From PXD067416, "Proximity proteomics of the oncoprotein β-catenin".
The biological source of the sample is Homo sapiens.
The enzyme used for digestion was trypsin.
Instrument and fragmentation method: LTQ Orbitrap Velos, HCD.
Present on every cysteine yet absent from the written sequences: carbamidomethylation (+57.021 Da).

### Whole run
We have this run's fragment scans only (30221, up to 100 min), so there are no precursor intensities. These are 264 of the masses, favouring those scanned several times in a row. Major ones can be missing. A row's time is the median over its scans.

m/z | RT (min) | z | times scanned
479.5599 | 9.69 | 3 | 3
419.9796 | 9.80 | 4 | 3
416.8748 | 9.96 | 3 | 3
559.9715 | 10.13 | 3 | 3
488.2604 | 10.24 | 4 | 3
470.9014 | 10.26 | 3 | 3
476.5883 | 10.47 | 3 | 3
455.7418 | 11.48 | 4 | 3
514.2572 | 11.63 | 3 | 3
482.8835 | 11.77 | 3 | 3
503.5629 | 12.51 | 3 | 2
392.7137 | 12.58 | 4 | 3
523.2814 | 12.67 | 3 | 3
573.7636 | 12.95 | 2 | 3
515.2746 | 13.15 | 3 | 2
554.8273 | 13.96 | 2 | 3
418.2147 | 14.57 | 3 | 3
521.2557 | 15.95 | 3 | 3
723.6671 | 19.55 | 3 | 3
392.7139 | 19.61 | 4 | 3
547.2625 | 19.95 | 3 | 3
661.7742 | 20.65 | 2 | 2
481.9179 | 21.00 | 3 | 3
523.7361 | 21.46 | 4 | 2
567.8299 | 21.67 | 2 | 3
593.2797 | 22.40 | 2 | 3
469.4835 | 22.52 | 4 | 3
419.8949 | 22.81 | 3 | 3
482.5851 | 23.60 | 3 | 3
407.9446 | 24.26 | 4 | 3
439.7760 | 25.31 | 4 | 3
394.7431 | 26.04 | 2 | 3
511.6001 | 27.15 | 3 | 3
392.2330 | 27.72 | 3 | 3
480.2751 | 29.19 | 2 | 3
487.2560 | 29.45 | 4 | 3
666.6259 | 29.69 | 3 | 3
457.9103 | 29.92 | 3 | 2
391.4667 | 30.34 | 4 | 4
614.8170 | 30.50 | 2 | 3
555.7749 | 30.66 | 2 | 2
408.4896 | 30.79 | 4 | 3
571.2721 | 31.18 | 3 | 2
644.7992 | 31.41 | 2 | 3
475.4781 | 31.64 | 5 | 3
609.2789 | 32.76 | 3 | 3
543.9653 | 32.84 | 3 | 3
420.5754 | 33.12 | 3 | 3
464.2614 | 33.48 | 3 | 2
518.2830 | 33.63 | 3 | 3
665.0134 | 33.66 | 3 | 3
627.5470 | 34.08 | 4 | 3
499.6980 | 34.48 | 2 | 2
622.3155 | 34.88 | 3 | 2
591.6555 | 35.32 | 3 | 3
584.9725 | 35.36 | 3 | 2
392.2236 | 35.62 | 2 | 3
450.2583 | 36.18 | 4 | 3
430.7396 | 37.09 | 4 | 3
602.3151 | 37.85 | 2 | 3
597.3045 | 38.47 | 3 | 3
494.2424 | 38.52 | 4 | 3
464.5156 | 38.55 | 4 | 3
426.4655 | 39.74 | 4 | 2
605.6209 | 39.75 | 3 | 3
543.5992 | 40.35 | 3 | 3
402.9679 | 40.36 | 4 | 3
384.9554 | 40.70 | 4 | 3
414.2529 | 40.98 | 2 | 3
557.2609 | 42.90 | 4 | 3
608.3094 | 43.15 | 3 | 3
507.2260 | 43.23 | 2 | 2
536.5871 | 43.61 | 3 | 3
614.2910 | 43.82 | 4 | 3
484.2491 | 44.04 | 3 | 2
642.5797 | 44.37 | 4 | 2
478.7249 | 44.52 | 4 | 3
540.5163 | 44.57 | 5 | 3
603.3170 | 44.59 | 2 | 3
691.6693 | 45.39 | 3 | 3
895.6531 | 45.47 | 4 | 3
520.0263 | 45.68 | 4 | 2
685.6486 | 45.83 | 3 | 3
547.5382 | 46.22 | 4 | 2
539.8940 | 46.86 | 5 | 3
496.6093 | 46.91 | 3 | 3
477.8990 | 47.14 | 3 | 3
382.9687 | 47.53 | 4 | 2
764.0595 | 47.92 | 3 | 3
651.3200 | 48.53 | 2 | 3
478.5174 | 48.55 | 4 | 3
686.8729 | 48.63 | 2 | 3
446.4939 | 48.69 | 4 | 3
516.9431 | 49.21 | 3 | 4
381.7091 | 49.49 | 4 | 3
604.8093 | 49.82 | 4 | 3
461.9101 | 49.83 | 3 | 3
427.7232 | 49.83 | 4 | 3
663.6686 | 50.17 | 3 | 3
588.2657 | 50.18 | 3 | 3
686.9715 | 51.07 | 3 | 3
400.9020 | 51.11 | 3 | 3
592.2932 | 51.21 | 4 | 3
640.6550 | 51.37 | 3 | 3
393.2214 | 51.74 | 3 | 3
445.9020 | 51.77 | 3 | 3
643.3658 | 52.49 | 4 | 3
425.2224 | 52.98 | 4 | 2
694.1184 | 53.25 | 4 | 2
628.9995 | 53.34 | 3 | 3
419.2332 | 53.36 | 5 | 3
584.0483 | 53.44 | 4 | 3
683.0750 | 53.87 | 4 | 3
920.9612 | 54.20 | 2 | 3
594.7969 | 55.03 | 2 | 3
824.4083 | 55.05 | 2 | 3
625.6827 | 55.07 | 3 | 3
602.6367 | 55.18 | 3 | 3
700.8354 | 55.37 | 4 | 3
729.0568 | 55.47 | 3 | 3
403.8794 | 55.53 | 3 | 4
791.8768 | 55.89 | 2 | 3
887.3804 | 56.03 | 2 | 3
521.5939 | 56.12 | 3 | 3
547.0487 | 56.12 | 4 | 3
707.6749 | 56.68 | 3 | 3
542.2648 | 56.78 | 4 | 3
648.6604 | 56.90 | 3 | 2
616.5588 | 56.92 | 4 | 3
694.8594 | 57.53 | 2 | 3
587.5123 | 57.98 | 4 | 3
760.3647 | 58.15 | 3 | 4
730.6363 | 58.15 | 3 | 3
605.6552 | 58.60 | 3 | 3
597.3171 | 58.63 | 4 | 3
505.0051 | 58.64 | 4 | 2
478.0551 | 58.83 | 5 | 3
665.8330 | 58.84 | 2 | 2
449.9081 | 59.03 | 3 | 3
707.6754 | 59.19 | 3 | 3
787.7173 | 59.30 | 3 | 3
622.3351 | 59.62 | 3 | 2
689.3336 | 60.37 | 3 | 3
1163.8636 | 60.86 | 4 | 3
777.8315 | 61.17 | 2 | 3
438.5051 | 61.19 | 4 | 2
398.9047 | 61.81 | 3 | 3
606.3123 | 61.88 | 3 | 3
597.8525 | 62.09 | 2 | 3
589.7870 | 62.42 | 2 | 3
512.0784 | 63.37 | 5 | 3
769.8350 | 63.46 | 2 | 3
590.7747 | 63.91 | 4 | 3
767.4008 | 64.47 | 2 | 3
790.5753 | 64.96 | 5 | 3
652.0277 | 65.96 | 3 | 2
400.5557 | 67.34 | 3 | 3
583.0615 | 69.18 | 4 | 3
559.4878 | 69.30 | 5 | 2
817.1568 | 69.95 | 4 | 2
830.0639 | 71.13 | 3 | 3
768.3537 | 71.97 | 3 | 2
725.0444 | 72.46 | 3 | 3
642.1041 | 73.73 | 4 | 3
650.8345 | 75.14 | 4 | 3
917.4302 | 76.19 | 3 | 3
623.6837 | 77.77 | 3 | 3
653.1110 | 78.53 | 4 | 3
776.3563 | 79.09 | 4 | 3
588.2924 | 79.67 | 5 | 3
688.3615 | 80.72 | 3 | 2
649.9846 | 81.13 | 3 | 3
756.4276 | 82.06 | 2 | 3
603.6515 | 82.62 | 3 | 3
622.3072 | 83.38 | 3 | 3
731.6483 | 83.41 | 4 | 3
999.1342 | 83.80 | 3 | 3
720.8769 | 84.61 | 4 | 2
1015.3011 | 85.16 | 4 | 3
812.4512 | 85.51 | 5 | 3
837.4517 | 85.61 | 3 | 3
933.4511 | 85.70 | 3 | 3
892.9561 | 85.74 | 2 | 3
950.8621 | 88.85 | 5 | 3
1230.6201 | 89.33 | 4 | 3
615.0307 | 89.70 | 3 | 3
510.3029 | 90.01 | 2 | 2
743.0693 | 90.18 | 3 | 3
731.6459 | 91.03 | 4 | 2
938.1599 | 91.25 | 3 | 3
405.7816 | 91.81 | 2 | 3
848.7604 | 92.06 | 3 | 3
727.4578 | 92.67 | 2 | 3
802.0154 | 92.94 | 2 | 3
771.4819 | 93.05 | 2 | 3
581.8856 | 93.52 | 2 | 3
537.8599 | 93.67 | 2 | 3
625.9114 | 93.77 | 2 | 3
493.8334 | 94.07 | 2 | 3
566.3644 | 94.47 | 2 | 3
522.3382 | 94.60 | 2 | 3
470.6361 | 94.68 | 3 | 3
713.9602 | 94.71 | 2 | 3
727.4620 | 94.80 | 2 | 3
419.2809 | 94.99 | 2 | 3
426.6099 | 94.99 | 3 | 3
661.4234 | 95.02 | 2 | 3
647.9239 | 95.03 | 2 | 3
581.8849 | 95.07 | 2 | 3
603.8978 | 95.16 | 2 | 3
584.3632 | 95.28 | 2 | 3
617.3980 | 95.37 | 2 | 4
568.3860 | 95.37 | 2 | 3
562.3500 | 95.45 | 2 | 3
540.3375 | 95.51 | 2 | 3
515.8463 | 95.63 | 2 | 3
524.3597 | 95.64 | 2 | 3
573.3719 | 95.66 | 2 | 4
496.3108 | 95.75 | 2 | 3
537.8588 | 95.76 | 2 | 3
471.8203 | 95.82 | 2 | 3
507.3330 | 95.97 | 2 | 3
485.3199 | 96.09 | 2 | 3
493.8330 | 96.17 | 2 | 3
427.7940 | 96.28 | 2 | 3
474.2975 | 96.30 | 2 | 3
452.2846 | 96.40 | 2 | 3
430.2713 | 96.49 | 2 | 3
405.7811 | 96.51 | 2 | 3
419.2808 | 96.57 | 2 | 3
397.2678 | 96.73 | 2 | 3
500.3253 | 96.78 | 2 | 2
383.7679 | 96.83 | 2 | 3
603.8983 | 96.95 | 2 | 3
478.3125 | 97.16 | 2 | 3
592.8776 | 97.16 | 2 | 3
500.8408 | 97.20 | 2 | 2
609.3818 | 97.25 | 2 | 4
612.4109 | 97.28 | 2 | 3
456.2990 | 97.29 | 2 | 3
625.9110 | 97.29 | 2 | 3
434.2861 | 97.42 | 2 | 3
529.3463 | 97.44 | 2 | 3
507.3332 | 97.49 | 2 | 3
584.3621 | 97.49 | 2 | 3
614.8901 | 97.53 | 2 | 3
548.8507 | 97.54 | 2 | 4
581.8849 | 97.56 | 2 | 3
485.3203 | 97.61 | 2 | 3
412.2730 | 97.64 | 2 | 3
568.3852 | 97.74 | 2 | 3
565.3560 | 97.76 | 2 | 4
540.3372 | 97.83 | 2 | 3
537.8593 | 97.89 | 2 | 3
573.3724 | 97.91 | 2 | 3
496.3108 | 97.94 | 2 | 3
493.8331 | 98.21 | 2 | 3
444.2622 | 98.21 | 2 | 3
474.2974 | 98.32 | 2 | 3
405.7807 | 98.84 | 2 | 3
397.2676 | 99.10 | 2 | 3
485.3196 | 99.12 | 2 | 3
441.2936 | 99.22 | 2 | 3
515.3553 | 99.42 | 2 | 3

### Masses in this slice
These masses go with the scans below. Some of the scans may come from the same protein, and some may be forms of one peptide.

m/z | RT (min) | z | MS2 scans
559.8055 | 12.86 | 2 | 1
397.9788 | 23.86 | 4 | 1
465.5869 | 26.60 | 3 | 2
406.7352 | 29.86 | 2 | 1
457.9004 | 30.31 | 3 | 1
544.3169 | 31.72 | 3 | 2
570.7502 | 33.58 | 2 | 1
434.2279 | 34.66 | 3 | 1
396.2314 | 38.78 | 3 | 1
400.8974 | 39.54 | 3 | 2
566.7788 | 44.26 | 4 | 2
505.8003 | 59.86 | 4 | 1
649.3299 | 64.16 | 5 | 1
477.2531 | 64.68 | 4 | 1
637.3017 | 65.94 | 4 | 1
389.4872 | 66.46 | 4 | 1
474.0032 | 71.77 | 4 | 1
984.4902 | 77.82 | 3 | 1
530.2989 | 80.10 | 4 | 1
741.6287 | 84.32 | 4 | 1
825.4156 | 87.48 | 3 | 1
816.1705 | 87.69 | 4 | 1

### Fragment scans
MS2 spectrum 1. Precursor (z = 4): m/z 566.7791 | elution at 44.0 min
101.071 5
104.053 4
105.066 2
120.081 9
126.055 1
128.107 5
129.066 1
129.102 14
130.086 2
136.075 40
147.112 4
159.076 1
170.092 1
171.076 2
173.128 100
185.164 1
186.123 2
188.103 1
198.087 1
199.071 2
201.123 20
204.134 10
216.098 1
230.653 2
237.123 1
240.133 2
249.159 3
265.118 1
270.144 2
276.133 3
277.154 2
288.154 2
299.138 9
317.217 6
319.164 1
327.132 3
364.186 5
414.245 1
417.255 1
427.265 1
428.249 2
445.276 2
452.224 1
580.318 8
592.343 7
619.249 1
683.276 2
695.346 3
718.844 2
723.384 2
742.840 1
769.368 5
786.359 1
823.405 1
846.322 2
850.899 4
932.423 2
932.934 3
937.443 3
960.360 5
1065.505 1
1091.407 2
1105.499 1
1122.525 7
Call: SISLYYTGEKGQNQDYRGGK
Match confidence: 99%
Peaks accounted for: 147.11 [y(1)], 204.13 [y(2)], 417.26 [y(4)], 580.32 [y(5)], 695.35 [y(6)], 823.41 [y(7)], 937.44 [y(8)], 1065.51 [y(9)], 1122.53 [y(10)], 718.84 [y(13)^2], 769.37 [y(14)^2], 850.90 [y(15)^2], 932.42 [y(16)^2], 201.12 [b(2)], 288.15 [b(3)], 129.10 [y(1)-H2O], 130.09 [y(1)-NH3], 186.12 [y(2)-H2O], 1105.50 [y(10)-NH3], 270.14 [b(3)-H2O], 173.13 [a(2)], 159.08 [internal TG], 237.12 [internal YT-CO], 249.16 [internal LY-CO], 265.12 [internal YT], 277.15 [internal LY], 299.14 [internal YY-CO], 327.13 [internal YY], 364.19 [internal SLY], 101.07 [Imm-Q], 136.08 [Imm-Y]
Apparently also in the isolation window: QSSSSRDDNMFQIGK (3+, m/z 567.26): 216.10 [b(2)], 317.22 [y(3)], 445.28 [y(4)], 592.34 [y(5)], 723.38 [y(6)]

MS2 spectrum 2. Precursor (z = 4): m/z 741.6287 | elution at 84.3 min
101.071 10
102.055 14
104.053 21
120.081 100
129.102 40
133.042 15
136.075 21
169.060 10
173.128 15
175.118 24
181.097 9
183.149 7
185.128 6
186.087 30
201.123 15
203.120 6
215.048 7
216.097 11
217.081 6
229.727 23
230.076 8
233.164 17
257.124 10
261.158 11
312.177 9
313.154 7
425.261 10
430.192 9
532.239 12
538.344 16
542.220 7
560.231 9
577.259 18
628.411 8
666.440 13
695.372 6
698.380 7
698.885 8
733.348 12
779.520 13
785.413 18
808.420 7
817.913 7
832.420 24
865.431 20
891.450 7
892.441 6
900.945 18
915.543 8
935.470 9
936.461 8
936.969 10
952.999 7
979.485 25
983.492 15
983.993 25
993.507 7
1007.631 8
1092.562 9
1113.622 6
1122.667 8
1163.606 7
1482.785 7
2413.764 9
Call: VKFDDGAVFLAACSSGDTDEVLKLLHR
Match confidence: 98%
Peaks accounted for: 175.12 [y(1)], 312.18 [y(2)], 425.26 [y(3)], 538.34 [y(4)], 666.44 [y(5)], 779.52 [y(6)], 1007.63 [y(8)], 1122.67 [y(9)], 698.38 [y(12)^2], 1482.79 [y(13)], 785.41 [y(14)^2], 865.43 [y(15)^2], 900.95 [y(16)^2], 936.46 [y(17)^2], 733.35 [b(7)], 832.42 [b(8)], 979.49 [b(9)], 1092.56 [b(10)], 1163.61 [b(11)], 892.44 [y(16)-NH3^2], 983.99 [y(18)-H2O^2], 185.13 [internal LA], 217.08 [internal DT], 233.16 [internal FL-CO], 261.16 [internal FL], 102.06 [Imm-E], 120.08 [Imm-F], 133.04 [Imm-C(cam)], 698.89 [y(12)^2 isotope], 936.97 [y(17)^2 isotope]

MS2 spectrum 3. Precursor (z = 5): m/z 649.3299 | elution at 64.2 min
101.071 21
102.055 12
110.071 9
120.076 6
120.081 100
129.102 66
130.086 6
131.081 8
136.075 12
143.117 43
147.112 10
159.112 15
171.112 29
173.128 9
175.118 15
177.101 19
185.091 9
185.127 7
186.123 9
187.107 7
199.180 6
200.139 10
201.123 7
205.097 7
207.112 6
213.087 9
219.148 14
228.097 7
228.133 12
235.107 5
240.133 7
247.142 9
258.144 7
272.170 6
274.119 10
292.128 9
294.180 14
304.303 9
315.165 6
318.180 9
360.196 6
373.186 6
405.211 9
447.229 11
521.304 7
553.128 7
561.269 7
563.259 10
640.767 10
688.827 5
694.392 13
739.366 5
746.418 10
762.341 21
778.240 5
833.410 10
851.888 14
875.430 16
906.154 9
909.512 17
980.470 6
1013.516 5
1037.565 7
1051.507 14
Call: IGFSVQPDRLELGKPDNNDGSKLNSNSGAGR
Match confidence: 90%
Peaks accounted for: 175.12 [y(1)], 360.20 [y(4)], 447.23 [y(5)], 561.27 [y(6)], 762.34 [y(8)], 875.43 [y(9)], 688.83 [y(14)^2], 851.89 [y(17)^2], 171.11 [b(2)], 318.18 [b(3)], 405.21 [b(4)], 143.12 [a(2)], 274.12 [internal GFS-H2O], 292.13 [internal GFS], 315.17 [internal SVQ], 101.07 [Imm-Q], 102.06 [Imm-E], 120.08 [Imm-F]

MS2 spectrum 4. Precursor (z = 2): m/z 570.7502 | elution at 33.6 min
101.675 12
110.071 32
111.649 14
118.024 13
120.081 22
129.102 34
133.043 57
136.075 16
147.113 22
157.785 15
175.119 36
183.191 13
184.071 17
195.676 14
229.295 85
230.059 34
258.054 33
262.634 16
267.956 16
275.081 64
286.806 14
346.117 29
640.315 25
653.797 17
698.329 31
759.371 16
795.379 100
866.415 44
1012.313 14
Call: CNAPYCSLR
Match confidence: 99%
Peaks accounted for: 175.12 [y(1)], 698.33 [y(5)], 795.38 [y(6)], 866.42 [y(7)], 275.08 [b(2)], 346.12 [b(3)], 258.05 [b(2)-NH3], 133.04 [a(1)], 136.08 [Imm-Y]

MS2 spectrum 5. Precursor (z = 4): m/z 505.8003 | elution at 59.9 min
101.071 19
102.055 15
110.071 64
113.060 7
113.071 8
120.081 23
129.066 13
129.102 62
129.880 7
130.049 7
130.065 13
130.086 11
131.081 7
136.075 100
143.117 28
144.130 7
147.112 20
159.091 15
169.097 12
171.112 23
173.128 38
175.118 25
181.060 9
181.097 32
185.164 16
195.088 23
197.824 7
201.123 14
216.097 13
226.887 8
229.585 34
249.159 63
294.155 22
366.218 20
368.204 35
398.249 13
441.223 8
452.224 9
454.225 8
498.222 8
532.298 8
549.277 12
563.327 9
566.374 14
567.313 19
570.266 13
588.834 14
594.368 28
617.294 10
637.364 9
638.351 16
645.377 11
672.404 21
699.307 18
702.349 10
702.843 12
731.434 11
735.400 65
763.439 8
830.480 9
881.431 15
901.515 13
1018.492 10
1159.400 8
Call: RIQPVHILTSVSSLRGTR
Match confidence: 90%
Peaks accounted for: 175.12 [y(1)], 532.30 [y(10)^2], 588.83 [y(11)^2], 645.38 [y(12)^2], 763.44 [y(14)^2], 398.25 [b(3)], 594.37 [b(5)], 731.43 [b(6)], 366.22 [b(6)^2], 563.33 [b(15)^3], 566.37 [a(5)], 101.07 [Imm-Q], 110.07 [Imm-H]

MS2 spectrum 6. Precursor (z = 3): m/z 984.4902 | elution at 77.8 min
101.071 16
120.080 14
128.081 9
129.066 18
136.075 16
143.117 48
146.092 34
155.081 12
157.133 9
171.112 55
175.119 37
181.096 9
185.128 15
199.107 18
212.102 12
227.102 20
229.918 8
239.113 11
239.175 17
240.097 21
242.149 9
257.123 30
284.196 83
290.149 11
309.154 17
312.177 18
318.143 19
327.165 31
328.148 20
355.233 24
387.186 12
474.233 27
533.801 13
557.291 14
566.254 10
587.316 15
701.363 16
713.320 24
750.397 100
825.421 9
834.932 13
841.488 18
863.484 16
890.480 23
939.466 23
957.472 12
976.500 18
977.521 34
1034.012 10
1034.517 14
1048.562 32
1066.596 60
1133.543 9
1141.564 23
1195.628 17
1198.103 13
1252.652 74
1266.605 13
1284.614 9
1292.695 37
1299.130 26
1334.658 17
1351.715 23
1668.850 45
Call: GLLASDLNTDGDMRVTPEPGAGPTQGLLR
Match confidence: 90%
Peaks accounted for: 175.12 [y(1)], 841.49 [y(8)], 1066.60 [y(11)], 533.80 [y(11)^2], 1195.63 [y(12)], 1292.70 [y(13)], 890.48 [y(17)^2], 976.50 [y(19)^2], 1034.01 [y(20)^2], 1141.56 [y(22)^2], 1198.10 [y(23)^2], 1299.13 [y(25)^2], 1334.66 [y(26)^2], 171.11 [b(2)], 284.20 [b(3)], 355.23 [b(4)], 557.29 [b(6)], 143.12 [a(2)], 309.15 [internal PTQ-H2O], 327.17 [internal PTQ], 328.15 [internal TPE], 387.19 [internal LASD], 101.07 [Imm-Q], 1034.52 [y(20)^2 isotope]

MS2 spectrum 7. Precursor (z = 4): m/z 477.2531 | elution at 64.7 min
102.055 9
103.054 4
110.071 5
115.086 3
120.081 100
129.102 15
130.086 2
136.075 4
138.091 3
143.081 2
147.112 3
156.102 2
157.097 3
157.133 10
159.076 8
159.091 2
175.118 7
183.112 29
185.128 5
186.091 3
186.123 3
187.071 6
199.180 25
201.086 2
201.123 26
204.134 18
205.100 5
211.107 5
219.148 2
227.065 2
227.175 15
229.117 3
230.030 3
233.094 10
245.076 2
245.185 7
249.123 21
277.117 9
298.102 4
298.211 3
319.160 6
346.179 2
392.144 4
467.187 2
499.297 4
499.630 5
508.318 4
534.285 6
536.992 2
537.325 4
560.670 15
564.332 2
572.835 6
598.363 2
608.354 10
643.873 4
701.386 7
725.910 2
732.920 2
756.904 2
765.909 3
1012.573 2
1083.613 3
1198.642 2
Call: EVFEDAAEIRLVSKDGK
Match confidence: 99%
Peaks accounted for: 147.11 [y(1)], 204.13 [y(2)], 319.16 [y(3)], 534.29 [y(5)], 508.32 [y(9)^2], 572.84 [y(10)^2], 608.35 [y(11)^2], 643.87 [y(12)^2], 701.39 [y(13)^2], 765.91 [y(14)^2], 229.12 [b(2)], 129.10 [y(1)-H2O], 130.09 [y(1)-NH3], 186.12 [y(2)-H2O], 756.90 [y(14)-H2O^2], 211.11 [b(2)-H2O], 102.06 [a(1)], 201.12 [a(2)], 115.09 [internal AA-CO], 143.08 [internal AA], 159.08 [internal DA-CO], 187.07 [internal DA], 201.09 [internal AE], 227.07 [internal ED-H2O], 245.08 [internal ED], 249.12 [internal FE-CO], 277.12 [internal FE], 392.14 [internal FED], 120.08 [Imm-F]

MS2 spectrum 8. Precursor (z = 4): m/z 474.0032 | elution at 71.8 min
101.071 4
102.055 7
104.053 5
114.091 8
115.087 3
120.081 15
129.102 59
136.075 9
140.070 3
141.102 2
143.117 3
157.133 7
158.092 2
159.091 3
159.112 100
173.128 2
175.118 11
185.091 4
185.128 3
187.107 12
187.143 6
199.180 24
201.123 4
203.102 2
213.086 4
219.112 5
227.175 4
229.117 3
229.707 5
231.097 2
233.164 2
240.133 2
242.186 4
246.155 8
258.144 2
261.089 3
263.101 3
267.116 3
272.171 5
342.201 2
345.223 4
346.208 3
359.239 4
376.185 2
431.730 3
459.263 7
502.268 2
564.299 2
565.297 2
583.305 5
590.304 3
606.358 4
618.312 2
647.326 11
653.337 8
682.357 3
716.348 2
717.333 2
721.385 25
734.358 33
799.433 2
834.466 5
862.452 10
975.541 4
Call: SVETLKEMIKSGMNVAR
Match confidence: 99%
Peaks accounted for: 175.12 [y(1)], 246.16 [y(2)], 345.22 [y(3)], 459.26 [y(4)], 590.30 [y(5)], 647.33 [y(6)], 734.36 [y(7)], 862.45 [y(8)], 431.73 [y(8)^2], 975.54 [y(9)], 618.31 [y(11)^2], 682.36 [y(12)^2], 187.11 [b(2)], 158.09 [y(1)-NH3], 716.35 [y(7)-H2O], 717.33 [y(7)-NH3], 159.11 [a(2)], 201.12 [internal VE-CO], 203.10 [internal ET-CO], 213.09 [internal ET-H2O], 229.12 [internal VE], 231.10 [internal ET], 240.13 [internal KE-H2O], 242.19 [internal LK], 258.14 [internal KE], 261.09 [internal EM], 502.27 [internal LKEM], 102.06 [Imm-E], 104.05 [Imm-M]

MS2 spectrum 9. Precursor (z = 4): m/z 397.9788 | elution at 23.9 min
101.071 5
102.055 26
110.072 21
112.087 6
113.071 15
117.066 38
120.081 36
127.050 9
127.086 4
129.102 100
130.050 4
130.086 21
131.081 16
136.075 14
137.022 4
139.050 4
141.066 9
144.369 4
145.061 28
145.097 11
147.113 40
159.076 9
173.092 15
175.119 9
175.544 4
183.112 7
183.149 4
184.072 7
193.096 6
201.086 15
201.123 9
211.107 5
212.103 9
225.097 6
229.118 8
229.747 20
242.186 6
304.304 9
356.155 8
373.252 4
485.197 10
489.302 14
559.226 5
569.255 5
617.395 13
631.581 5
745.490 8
Call: GSGTAEVELKKGATLK
Match confidence: 90%
Peaks accounted for: 147.11 [y(1)], 489.30 [y(5)], 617.40 [y(6)], 745.49 [y(7)], 373.25 [y(7)^2], 145.06 [b(2)], 129.10 [y(1)-H2O], 130.09 [y(1)-NH3], 242.19 [y(2)-H2O], 127.05 [b(2)-H2O], 184.07 [b(3)-H2O], 356.16 [b(5)-H2O], 485.20 [b(6)-H2O], 117.07 [a(2)], 102.06 [Imm-E]

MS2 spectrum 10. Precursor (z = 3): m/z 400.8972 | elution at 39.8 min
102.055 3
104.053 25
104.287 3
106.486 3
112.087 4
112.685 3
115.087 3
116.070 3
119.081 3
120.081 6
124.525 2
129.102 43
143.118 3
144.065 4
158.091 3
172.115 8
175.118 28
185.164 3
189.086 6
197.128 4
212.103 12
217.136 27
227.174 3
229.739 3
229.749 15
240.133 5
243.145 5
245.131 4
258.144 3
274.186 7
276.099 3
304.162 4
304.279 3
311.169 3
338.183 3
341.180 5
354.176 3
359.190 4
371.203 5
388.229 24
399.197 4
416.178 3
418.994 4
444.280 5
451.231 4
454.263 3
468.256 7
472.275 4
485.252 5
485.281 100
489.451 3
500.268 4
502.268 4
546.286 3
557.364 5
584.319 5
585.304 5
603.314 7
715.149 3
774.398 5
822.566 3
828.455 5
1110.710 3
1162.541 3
Call: MIKETLPNVR
Match confidence: 99%
Peaks accounted for: 175.12 [y(1)], 274.19 [y(2)], 388.23 [y(3)], 485.28 [y(4)], 243.15 [y(4)^2], 828.46 [y(7)], 245.13 [b(2)], 502.27 [b(4)], 603.31 [b(5)], 158.09 [y(1)-NH3], 371.20 [y(3)-NH3], 468.26 [y(4)-NH3], 585.30 [b(5)-H2O], 217.14 [a(2)], 212.10 [internal PN], 240.13 [internal KE-H2O], 258.14 [internal KE], 311.17 [internal PNV], 341.18 [internal KET-H2O], 359.19 [internal KET], 472.28 [internal IKET], 102.06 [Imm-E], 104.05 [Imm-M], 112.09 [Imm-R-NH3]

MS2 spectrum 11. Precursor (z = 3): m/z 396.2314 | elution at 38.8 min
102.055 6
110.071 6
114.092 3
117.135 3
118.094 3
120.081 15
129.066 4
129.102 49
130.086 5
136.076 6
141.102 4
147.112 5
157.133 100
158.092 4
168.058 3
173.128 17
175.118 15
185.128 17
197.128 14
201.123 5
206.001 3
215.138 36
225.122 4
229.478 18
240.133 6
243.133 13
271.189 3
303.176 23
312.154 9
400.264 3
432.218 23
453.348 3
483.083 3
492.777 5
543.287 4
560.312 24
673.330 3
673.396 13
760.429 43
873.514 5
Call: AIELSLKEQR
Match confidence: 99%
Peaks accounted for: 175.12 [y(1)], 303.18 [y(2)], 432.22 [y(3)], 560.31 [y(4)], 673.40 [y(5)], 760.43 [y(6)], 873.51 [y(7)], 185.13 [b(2)], 158.09 [y(1)-NH3], 543.29 [y(4)-NH3], 492.78 [y(8)-H2O^2], 157.13 [a(2)], 173.13 [internal LS-CO], 201.12 [internal LS], 215.14 [internal IE-CO], 225.12 [internal IE-H2O], 243.13 [internal IE], 102.06 [Imm-E]

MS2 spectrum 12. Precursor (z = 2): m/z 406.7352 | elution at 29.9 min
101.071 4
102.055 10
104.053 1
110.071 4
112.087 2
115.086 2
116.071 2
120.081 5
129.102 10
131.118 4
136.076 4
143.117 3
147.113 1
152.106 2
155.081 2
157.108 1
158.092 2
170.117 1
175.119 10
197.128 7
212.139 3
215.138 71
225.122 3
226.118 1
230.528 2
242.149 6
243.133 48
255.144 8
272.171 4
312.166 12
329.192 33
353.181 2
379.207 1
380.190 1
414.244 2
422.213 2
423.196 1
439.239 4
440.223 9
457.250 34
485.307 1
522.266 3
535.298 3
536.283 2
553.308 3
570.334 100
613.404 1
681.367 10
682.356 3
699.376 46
Call: LELQGPR
Match confidence: 98%
Peaks accounted for: 175.12 [y(1)], 272.17 [y(2)], 329.19 [y(3)], 457.25 [y(4)], 570.33 [y(5)], 699.38 [y(6)], 243.13 [b(2)], 157.11 [y(1)-H2O], 158.09 [y(1)-NH3], 255.14 [y(2)-NH3], 312.17 [y(3)-NH3], 439.24 [y(4)-H2O], 440.22 [y(4)-NH3], 553.31 [y(5)-NH3], 681.37 [y(6)-H2O], 682.36 [y(6)-NH3], 225.12 [b(2)-H2O], 215.14 [a(2)], 155.08 [internal GP], 242.15 [internal LQ], 101.07 [Imm-Q], 102.06 [Imm-E], 112.09 [Imm-R-NH3]

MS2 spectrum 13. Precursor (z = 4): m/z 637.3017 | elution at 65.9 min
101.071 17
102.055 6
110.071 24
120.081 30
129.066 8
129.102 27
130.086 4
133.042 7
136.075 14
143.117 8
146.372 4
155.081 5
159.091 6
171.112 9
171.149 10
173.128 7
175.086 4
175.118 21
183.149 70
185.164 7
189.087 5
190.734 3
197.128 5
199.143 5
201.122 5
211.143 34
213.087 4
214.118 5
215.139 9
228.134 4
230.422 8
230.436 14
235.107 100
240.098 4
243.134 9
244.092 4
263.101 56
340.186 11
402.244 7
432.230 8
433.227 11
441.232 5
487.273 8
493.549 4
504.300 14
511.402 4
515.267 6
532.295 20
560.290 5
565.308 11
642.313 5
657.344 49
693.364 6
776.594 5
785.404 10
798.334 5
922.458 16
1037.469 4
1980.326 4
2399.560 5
Call: DFLPLETTNNNNNHHQPGAWAR
Match confidence: 90%
Peaks accounted for: 175.12 [y(1)], 432.23 [y(3)], 560.29 [y(5)], 657.34 [y(6)], 785.40 [y(7)], 922.46 [y(8)], 1037.47 [y(18)^2], 263.10 [b(2)], 235.11 [a(2)], 129.07 [internal GA], 155.08 [internal PG], 183.15 [internal LP-CO], 211.14 [internal LP], 215.14 [internal LE-CO], 243.13 [internal LE], 340.19 [internal PLE], 441.23 [internal PLET], 101.07 [Imm-Q], 102.06 [Imm-E], 110.07 [Imm-H], 120.08 [Imm-F], 159.09 [Imm-W]

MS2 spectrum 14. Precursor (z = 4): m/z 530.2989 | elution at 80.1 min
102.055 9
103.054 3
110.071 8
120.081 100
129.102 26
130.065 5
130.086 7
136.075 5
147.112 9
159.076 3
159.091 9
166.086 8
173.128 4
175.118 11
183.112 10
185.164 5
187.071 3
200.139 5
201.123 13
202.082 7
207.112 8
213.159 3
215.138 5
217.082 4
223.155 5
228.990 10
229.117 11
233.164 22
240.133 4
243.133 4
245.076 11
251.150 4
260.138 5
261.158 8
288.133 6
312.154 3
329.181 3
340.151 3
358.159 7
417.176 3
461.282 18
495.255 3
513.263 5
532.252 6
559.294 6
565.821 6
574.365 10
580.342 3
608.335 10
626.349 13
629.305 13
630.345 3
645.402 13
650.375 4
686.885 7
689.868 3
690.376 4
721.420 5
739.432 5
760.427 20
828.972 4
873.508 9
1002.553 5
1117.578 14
Call: VLISFKANDIEKAVQSLDK
Match confidence: 90%
Peaks accounted for: 147.11 [y(1)], 760.43 [y(7)], 565.82 [y(10)^2], 213.16 [b(2)], 873.51 [b(8)], 828.97 [b(15)^2], 129.10 [y(1)-H2O], 130.09 [y(1)-NH3], 185.16 [a(2)], 329.18 [internal EKA], 340.15 [internal DIE-H2O], 358.16 [internal DIE], 102.06 [Imm-E], 120.08 [Imm-F]

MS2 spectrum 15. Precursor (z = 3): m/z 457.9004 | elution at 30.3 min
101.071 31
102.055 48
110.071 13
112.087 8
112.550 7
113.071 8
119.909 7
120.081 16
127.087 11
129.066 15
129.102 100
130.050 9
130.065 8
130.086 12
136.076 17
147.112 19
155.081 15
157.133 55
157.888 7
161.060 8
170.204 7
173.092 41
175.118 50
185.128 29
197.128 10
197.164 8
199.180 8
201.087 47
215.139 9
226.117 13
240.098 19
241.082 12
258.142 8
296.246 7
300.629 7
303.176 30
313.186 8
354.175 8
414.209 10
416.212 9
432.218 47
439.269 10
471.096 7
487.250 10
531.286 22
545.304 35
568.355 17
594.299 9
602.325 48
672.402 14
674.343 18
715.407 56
Call: ALQQEQEIEQR
Match confidence: 99%
Peaks accounted for: 175.12 [y(1)], 303.18 [y(2)], 432.22 [y(3)], 545.30 [y(4)], 674.34 [y(5)], 185.13 [b(2)], 313.19 [b(3)], 414.21 [y(3)-H2O], 157.13 [a(2)], 101.07 [Imm-Q], 102.06 [Imm-E], 112.09 [Imm-R-NH3]

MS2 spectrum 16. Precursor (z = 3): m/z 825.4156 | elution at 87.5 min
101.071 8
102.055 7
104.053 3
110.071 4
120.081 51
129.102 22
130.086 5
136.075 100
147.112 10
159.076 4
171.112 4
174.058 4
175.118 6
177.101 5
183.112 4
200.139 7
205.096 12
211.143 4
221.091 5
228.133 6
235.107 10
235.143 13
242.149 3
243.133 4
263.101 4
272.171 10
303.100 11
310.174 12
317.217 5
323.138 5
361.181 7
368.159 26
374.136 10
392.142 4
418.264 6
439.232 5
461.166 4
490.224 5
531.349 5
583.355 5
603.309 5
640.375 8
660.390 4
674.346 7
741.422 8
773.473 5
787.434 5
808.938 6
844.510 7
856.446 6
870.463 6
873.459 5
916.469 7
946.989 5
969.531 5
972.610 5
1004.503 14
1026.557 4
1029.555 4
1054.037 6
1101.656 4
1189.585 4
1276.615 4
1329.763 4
Call: FGYVDFESAEDLEKALELTGLK
Match confidence: 99%
Peaks accounted for: 147.11 [y(1)], 317.22 [y(3)], 418.26 [y(4)], 531.35 [y(5)], 660.39 [y(6)], 773.47 [y(7)], 844.51 [y(8)], 972.61 [y(9)], 1101.66 [y(10)], 1329.76 [y(12)], 808.94 [y(15)^2], 873.46 [y(16)^2], 946.99 [y(17)^2], 1004.50 [y(18)^2], 1054.04 [y(19)^2], 205.10 [b(2)], 368.16 [b(3)], 129.10 [y(1)-H2O], 130.09 [y(1)-NH3], 177.10 [a(2)], 159.08 [internal SA], 171.11 [internal GL], 200.14 [internal KA], 221.09 [internal GY], 235.11 [internal DF-CO], 243.13 [internal LE], 263.10 [internal DF], 392.14 [internal DFE], 102.06 [Imm-E], 120.08 [Imm-F], 136.08 [Imm-Y]

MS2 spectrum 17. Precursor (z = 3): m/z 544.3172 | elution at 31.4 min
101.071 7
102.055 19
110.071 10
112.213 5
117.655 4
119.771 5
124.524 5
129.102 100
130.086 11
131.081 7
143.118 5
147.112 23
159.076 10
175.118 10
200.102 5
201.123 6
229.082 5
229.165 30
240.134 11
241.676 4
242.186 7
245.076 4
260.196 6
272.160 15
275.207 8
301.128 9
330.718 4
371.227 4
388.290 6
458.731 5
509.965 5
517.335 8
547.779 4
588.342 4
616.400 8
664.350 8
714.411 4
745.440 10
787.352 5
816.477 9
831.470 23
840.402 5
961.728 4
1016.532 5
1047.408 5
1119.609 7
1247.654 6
Call: TGLIKGSGTAEVELKK
Match confidence: 99%
Peaks accounted for: 147.11 [y(1)], 275.21 [y(2)], 388.29 [y(3)], 517.34 [y(4)], 616.40 [y(5)], 745.44 [y(6)], 816.48 [y(7)], 159.08 [b(2)], 272.16 [b(3)], 714.41 [b(8)], 129.10 [y(1)-H2O], 130.09 [y(1)-NH3], 131.08 [a(2)], 371.23 [internal ELK], 102.06 [Imm-E]

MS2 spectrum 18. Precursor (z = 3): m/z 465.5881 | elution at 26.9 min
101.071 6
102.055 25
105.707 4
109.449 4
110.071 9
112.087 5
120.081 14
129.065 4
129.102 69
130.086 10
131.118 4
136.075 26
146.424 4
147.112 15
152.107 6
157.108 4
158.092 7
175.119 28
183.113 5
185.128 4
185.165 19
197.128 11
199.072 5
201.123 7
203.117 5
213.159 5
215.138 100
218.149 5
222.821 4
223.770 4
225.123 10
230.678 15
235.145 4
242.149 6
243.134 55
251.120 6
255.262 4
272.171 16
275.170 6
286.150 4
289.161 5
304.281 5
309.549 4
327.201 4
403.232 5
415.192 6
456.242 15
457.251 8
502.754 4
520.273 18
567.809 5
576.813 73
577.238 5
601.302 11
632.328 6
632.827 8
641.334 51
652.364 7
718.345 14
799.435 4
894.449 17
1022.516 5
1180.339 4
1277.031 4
Call: LELQGPRGSPNAR
Match confidence: 99%
Peaks accounted for: 175.12 [y(1)], 457.25 [y(4)], 601.30 [y(6)], 456.24 [y(9)^2], 520.27 [y(10)^2], 576.81 [y(11)^2], 641.33 [y(12)^2], 243.13 [b(2)], 157.11 [y(1)-H2O], 158.09 [y(1)-NH3], 894.45 [y(9)-NH3], 1022.52 [y(10)-NH3], 567.81 [y(11)-H2O^2], 632.33 [y(12)-H2O^2], 632.83 [y(12)-NH3^2], 225.12 [b(2)-H2O], 215.14 [a(2)], 242.15 [internal LQ], 101.07 [Imm-Q], 102.06 [Imm-E], 112.09 [Imm-R-NH3]

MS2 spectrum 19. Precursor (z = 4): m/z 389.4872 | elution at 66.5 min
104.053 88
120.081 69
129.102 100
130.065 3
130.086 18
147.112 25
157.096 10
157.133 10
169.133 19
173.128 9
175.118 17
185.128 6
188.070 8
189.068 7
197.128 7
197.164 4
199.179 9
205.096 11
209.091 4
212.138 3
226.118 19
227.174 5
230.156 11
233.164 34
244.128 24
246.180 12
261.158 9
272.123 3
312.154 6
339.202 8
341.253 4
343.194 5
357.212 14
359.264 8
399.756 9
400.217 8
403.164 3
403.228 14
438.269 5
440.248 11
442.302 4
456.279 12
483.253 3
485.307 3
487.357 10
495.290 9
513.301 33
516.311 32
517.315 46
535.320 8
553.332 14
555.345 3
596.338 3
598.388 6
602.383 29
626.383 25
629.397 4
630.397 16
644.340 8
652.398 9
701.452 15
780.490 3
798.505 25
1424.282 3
Call: MGVDKIIPVDKLVK
Match confidence: 99%
Peaks accounted for: 147.11 [y(1)], 246.18 [y(2)], 359.26 [y(3)], 487.36 [y(4)], 602.38 [y(5)], 701.45 [y(6)], 798.51 [y(7)], 399.76 [y(7)^2], 189.07 [b(2)], 403.16 [b(4)], 644.34 [b(6)], 129.10 [y(1)-H2O], 130.09 [y(1)-NH3], 341.25 [y(3)-H2O], 780.49 [y(7)-H2O], 272.12 [internal GVD], 312.15 [internal PVD], 343.19 [internal VDK], 357.21 [internal DKI], 400.22 [internal GVDK], 440.25 [internal PVDK], 456.28 [internal VDKI], 553.33 [internal PVDKL], 652.40 [internal PVDKLV], 104.05 [Imm-M]

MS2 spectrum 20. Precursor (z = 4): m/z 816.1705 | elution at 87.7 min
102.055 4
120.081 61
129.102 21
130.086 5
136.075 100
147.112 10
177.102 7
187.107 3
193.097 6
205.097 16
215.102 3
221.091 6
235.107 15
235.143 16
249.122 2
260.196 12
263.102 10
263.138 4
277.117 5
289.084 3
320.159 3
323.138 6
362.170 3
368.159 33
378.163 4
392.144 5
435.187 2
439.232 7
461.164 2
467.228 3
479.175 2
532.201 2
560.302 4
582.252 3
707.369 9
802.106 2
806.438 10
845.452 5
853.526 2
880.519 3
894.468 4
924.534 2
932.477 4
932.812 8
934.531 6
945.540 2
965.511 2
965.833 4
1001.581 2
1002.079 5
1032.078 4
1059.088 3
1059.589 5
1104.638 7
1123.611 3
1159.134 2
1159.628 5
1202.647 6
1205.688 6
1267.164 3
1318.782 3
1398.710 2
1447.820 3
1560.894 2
Against scan 16, the neutral mass is about 787.43 Da heavier. Recurring here: scan 16's b(2), b(3) and y(1). Shifted by that mass: scan 16's y(3) to 1104.64 (y(10) here), y(4) to 1205.69 (y(11) here), y(5) to 1318.78 (y(12) here), y(6) to 1447.82 (y(13) here), y(7) to 1560.89 (y(14) here).
Call: FGYVDFESAEDLEKALELTGLKVFGNEIK
Match confidence: 99%
Peaks accounted for: 147.11 [y(1)], 260.20 [y(2)], 560.30 [y(5)], 707.37 [y(6)], 806.44 [y(7)], 934.53 [y(8)], 1104.64 [y(10)], 1205.69 [y(11)], 1318.78 [y(12)], 1447.82 [y(13)], 1560.89 [y(14)], 880.52 [y(16)^2], 1001.58 [y(18)^2], 1059.09 [y(19)^2], 1123.61 [y(20)^2], 1159.13 [y(21)^2], 1202.65 [y(22)^2], 802.11 [y(22)^3], 1267.16 [y(23)^2], 932.48 [y(25)^3], 965.51 [y(26)^3], 205.10 [b(2)], 368.16 [b(3)], 467.23 [b(4)], 582.25 [b(5)], 129.10 [y(1)-H2O], 130.09 [y(1)-NH3], 177.10 [a(2)], 439.23 [a(4)], 187.11 [internal VD-CO], 193.10 [internal GY-CO], 215.10 [internal VD], 221.09 [internal GY], 235.11 [internal DF-CO], 235.14 [internal YV-CO], 249.12 [internal FE-CO], 263.10 [internal DF], 263.14 [internal YV], 277.12 [internal FE], 320.16 [internal GYV], 362.17 [internal VDF], 378.16 [internal YVD], 392.14 [internal DFE], 435.19 [internal GYVD], 479.18 [internal DFES], 102.06 [Imm-E], 120.08 [Imm-F], 136.08 [Imm-Y], 932.81 [y(25)^3 isotope], 1002.08 [y(18)^2 isotope], 1059.59 [y(19)^2 isotope], 1159.63 [y(21)^2 isotope]

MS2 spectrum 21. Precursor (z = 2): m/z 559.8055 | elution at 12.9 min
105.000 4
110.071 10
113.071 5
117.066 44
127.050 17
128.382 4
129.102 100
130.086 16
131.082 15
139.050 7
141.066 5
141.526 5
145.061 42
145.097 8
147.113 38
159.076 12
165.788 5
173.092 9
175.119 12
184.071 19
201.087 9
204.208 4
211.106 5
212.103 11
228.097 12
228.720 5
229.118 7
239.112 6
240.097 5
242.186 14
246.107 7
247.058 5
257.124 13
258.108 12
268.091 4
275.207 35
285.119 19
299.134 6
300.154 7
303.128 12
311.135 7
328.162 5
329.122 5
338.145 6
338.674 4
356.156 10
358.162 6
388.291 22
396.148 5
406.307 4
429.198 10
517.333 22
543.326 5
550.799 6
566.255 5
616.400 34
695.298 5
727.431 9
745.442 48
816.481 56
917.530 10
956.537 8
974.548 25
Relative to scan 9, the neutral mass is about 470.29 Da lighter. Recurring here: that scan's b(2) and y(1). Shifted by that mass: that scan's y(7) to 275.21 (y(2) here).
Call: GSGTAEVELKK
Match confidence: 99%
Peaks accounted for: 147.11 [y(1)], 275.21 [y(2)], 388.29 [y(3)], 517.33 [y(4)], 616.40 [y(5)], 745.44 [y(6)], 816.48 [y(7)], 917.53 [y(8)], 974.55 [y(9)], 145.06 [b(2)], 303.13 [b(4)], 129.10 [y(1)-H2O], 130.09 [y(1)-NH3], 727.43 [y(6)-H2O], 956.54 [y(9)-H2O], 127.05 [b(2)-H2O], 184.07 [b(3)-H2O], 285.12 [b(4)-H2O], 356.16 [b(5)-H2O], 117.07 [a(2)], 550.80 [p-H2O^2], 131.08 [internal GT-CO], 141.07 [internal GT-H2O], 145.10 [internal TA-CO], 159.08 [internal GT], 173.09 [internal TA], 201.09 [internal AE], 211.11 [internal EV-H2O], 228.10 [internal SGT-H2O], 229.12 [internal EV], 242.19 [internal LK], 246.11 [internal SGT], 300.15 [internal AEV], 358.16 [internal EVE], 429.20 [internal AEVE]

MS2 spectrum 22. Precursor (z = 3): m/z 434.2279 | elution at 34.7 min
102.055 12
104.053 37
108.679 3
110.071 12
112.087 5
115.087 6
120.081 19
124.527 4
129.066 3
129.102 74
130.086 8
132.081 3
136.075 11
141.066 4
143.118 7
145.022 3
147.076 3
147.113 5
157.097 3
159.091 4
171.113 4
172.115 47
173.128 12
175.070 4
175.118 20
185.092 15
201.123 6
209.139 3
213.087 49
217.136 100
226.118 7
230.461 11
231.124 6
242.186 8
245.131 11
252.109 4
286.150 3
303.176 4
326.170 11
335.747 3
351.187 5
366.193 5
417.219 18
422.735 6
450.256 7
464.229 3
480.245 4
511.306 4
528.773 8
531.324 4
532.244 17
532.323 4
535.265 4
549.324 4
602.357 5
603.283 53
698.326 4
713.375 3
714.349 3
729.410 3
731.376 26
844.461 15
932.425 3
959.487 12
Call: MLPDLKADNQR
Match confidence: 99%
Peaks accounted for: 175.12 [y(1)], 303.18 [y(2)], 417.22 [y(3)], 532.24 [y(4)], 603.28 [y(5)], 731.38 [y(6)], 366.19 [y(6)^2], 844.46 [y(7)], 422.74 [y(7)^2], 959.49 [y(8)], 480.25 [y(8)^2], 528.77 [y(9)^2], 245.13 [b(2)], 286.15 [y(2)-NH3], 714.35 [y(6)-NH3], 217.14 [a(2)], 185.09 [internal PD-CO], 213.09 [internal PD], 242.19 [internal LK], 326.17 [internal LPD], 104.05 [Imm-M], 112.09 [Imm-R-NH3]

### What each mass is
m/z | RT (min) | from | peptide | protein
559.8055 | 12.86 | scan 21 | GSGTAEVELKK | PKM
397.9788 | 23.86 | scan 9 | GSGTAEVELKKGATLK | PKM
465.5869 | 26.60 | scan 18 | LELQGPRGSPNAR | NCL
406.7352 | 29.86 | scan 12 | LELQGPR | NCL (or a close relative)
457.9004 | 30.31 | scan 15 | ALQQEQEIEQR | GATAD2A (or a close relative)
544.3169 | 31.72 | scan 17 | TGLIKGSGTAEVELKK | PKM
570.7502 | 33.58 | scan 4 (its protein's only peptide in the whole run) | CNAPYCSLR | ZNHIT2 (rests on one peptide)
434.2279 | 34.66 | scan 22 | MLPDLKADNQR | PPP1R12A
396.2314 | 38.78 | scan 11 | AIELSLKEQR | STAM
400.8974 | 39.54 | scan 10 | MIKETLPNVR | DR1
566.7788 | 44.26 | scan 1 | SISLYYTGEKGQNQDYRGGK | NCL
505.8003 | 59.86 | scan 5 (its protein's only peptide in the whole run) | RIQPVHILTSVSSLRGTR | EZH2 (rests on one peptide)
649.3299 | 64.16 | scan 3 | IGFSVQPDRLELGKPDNNDGSKLNSNSGAGR | UBR5
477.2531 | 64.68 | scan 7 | EVFEDAAEIRLVSKDGK | NCL
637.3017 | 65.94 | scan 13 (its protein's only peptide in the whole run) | DFLPLETTNNNNNHHQPGAWAR | TENT4B (rests on one peptide)
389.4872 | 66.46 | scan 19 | MGVDKIIPVDKLVK | MAPRE1
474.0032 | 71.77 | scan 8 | SVETLKEMIKSGMNVAR | PKM
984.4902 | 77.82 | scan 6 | GLLASDLNTDGDMRVTPEPGAGPTQGLLR | GATAD2A
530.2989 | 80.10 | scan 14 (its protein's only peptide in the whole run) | VLISFKANDIEKAVQSLDK | ARPC5 (rests on one peptide)
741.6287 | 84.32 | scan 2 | VKFDDGAVFLAACSSGDTDEVLKLLHR | PPP1R12A
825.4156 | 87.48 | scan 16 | FGYVDFESAEDLEKALELTGLK | NCL
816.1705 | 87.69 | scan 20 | FGYVDFESAEDLEKALELTGLKVFGNEIK | NCL

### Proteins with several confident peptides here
- Scans 1, 7, 12, 16, 18 and 20: 6 peptides of Nucleolin (NCL, P19338). These scans cover residues 349-377, 411-427, 458-477 and 555-567 of its 710 residues. 1 of the peptides could also come from a close relative.
- Scans 2 and 22: 2 peptides of Protein phosphatase 1 regulatory subunit 12A (PPP1R12A, O14974). These scans cover residues 36-62 and 1003-1013 of its 1030 residues.
- Scans 6 and 15: 2 peptides of Transcriptional repressor p66-alpha (GATAD2A, Q86YP4). These scans cover residues 34-62 and 465-475 of its 633 residues. 1 of the peptides could also come from a close relative.
- Scans 8, 9, 17 and 21: 4 peptides of Pyruvate kinase PKM (PKM, P14618). These scans cover residues 57-73 and 121-141 of its 531 residues.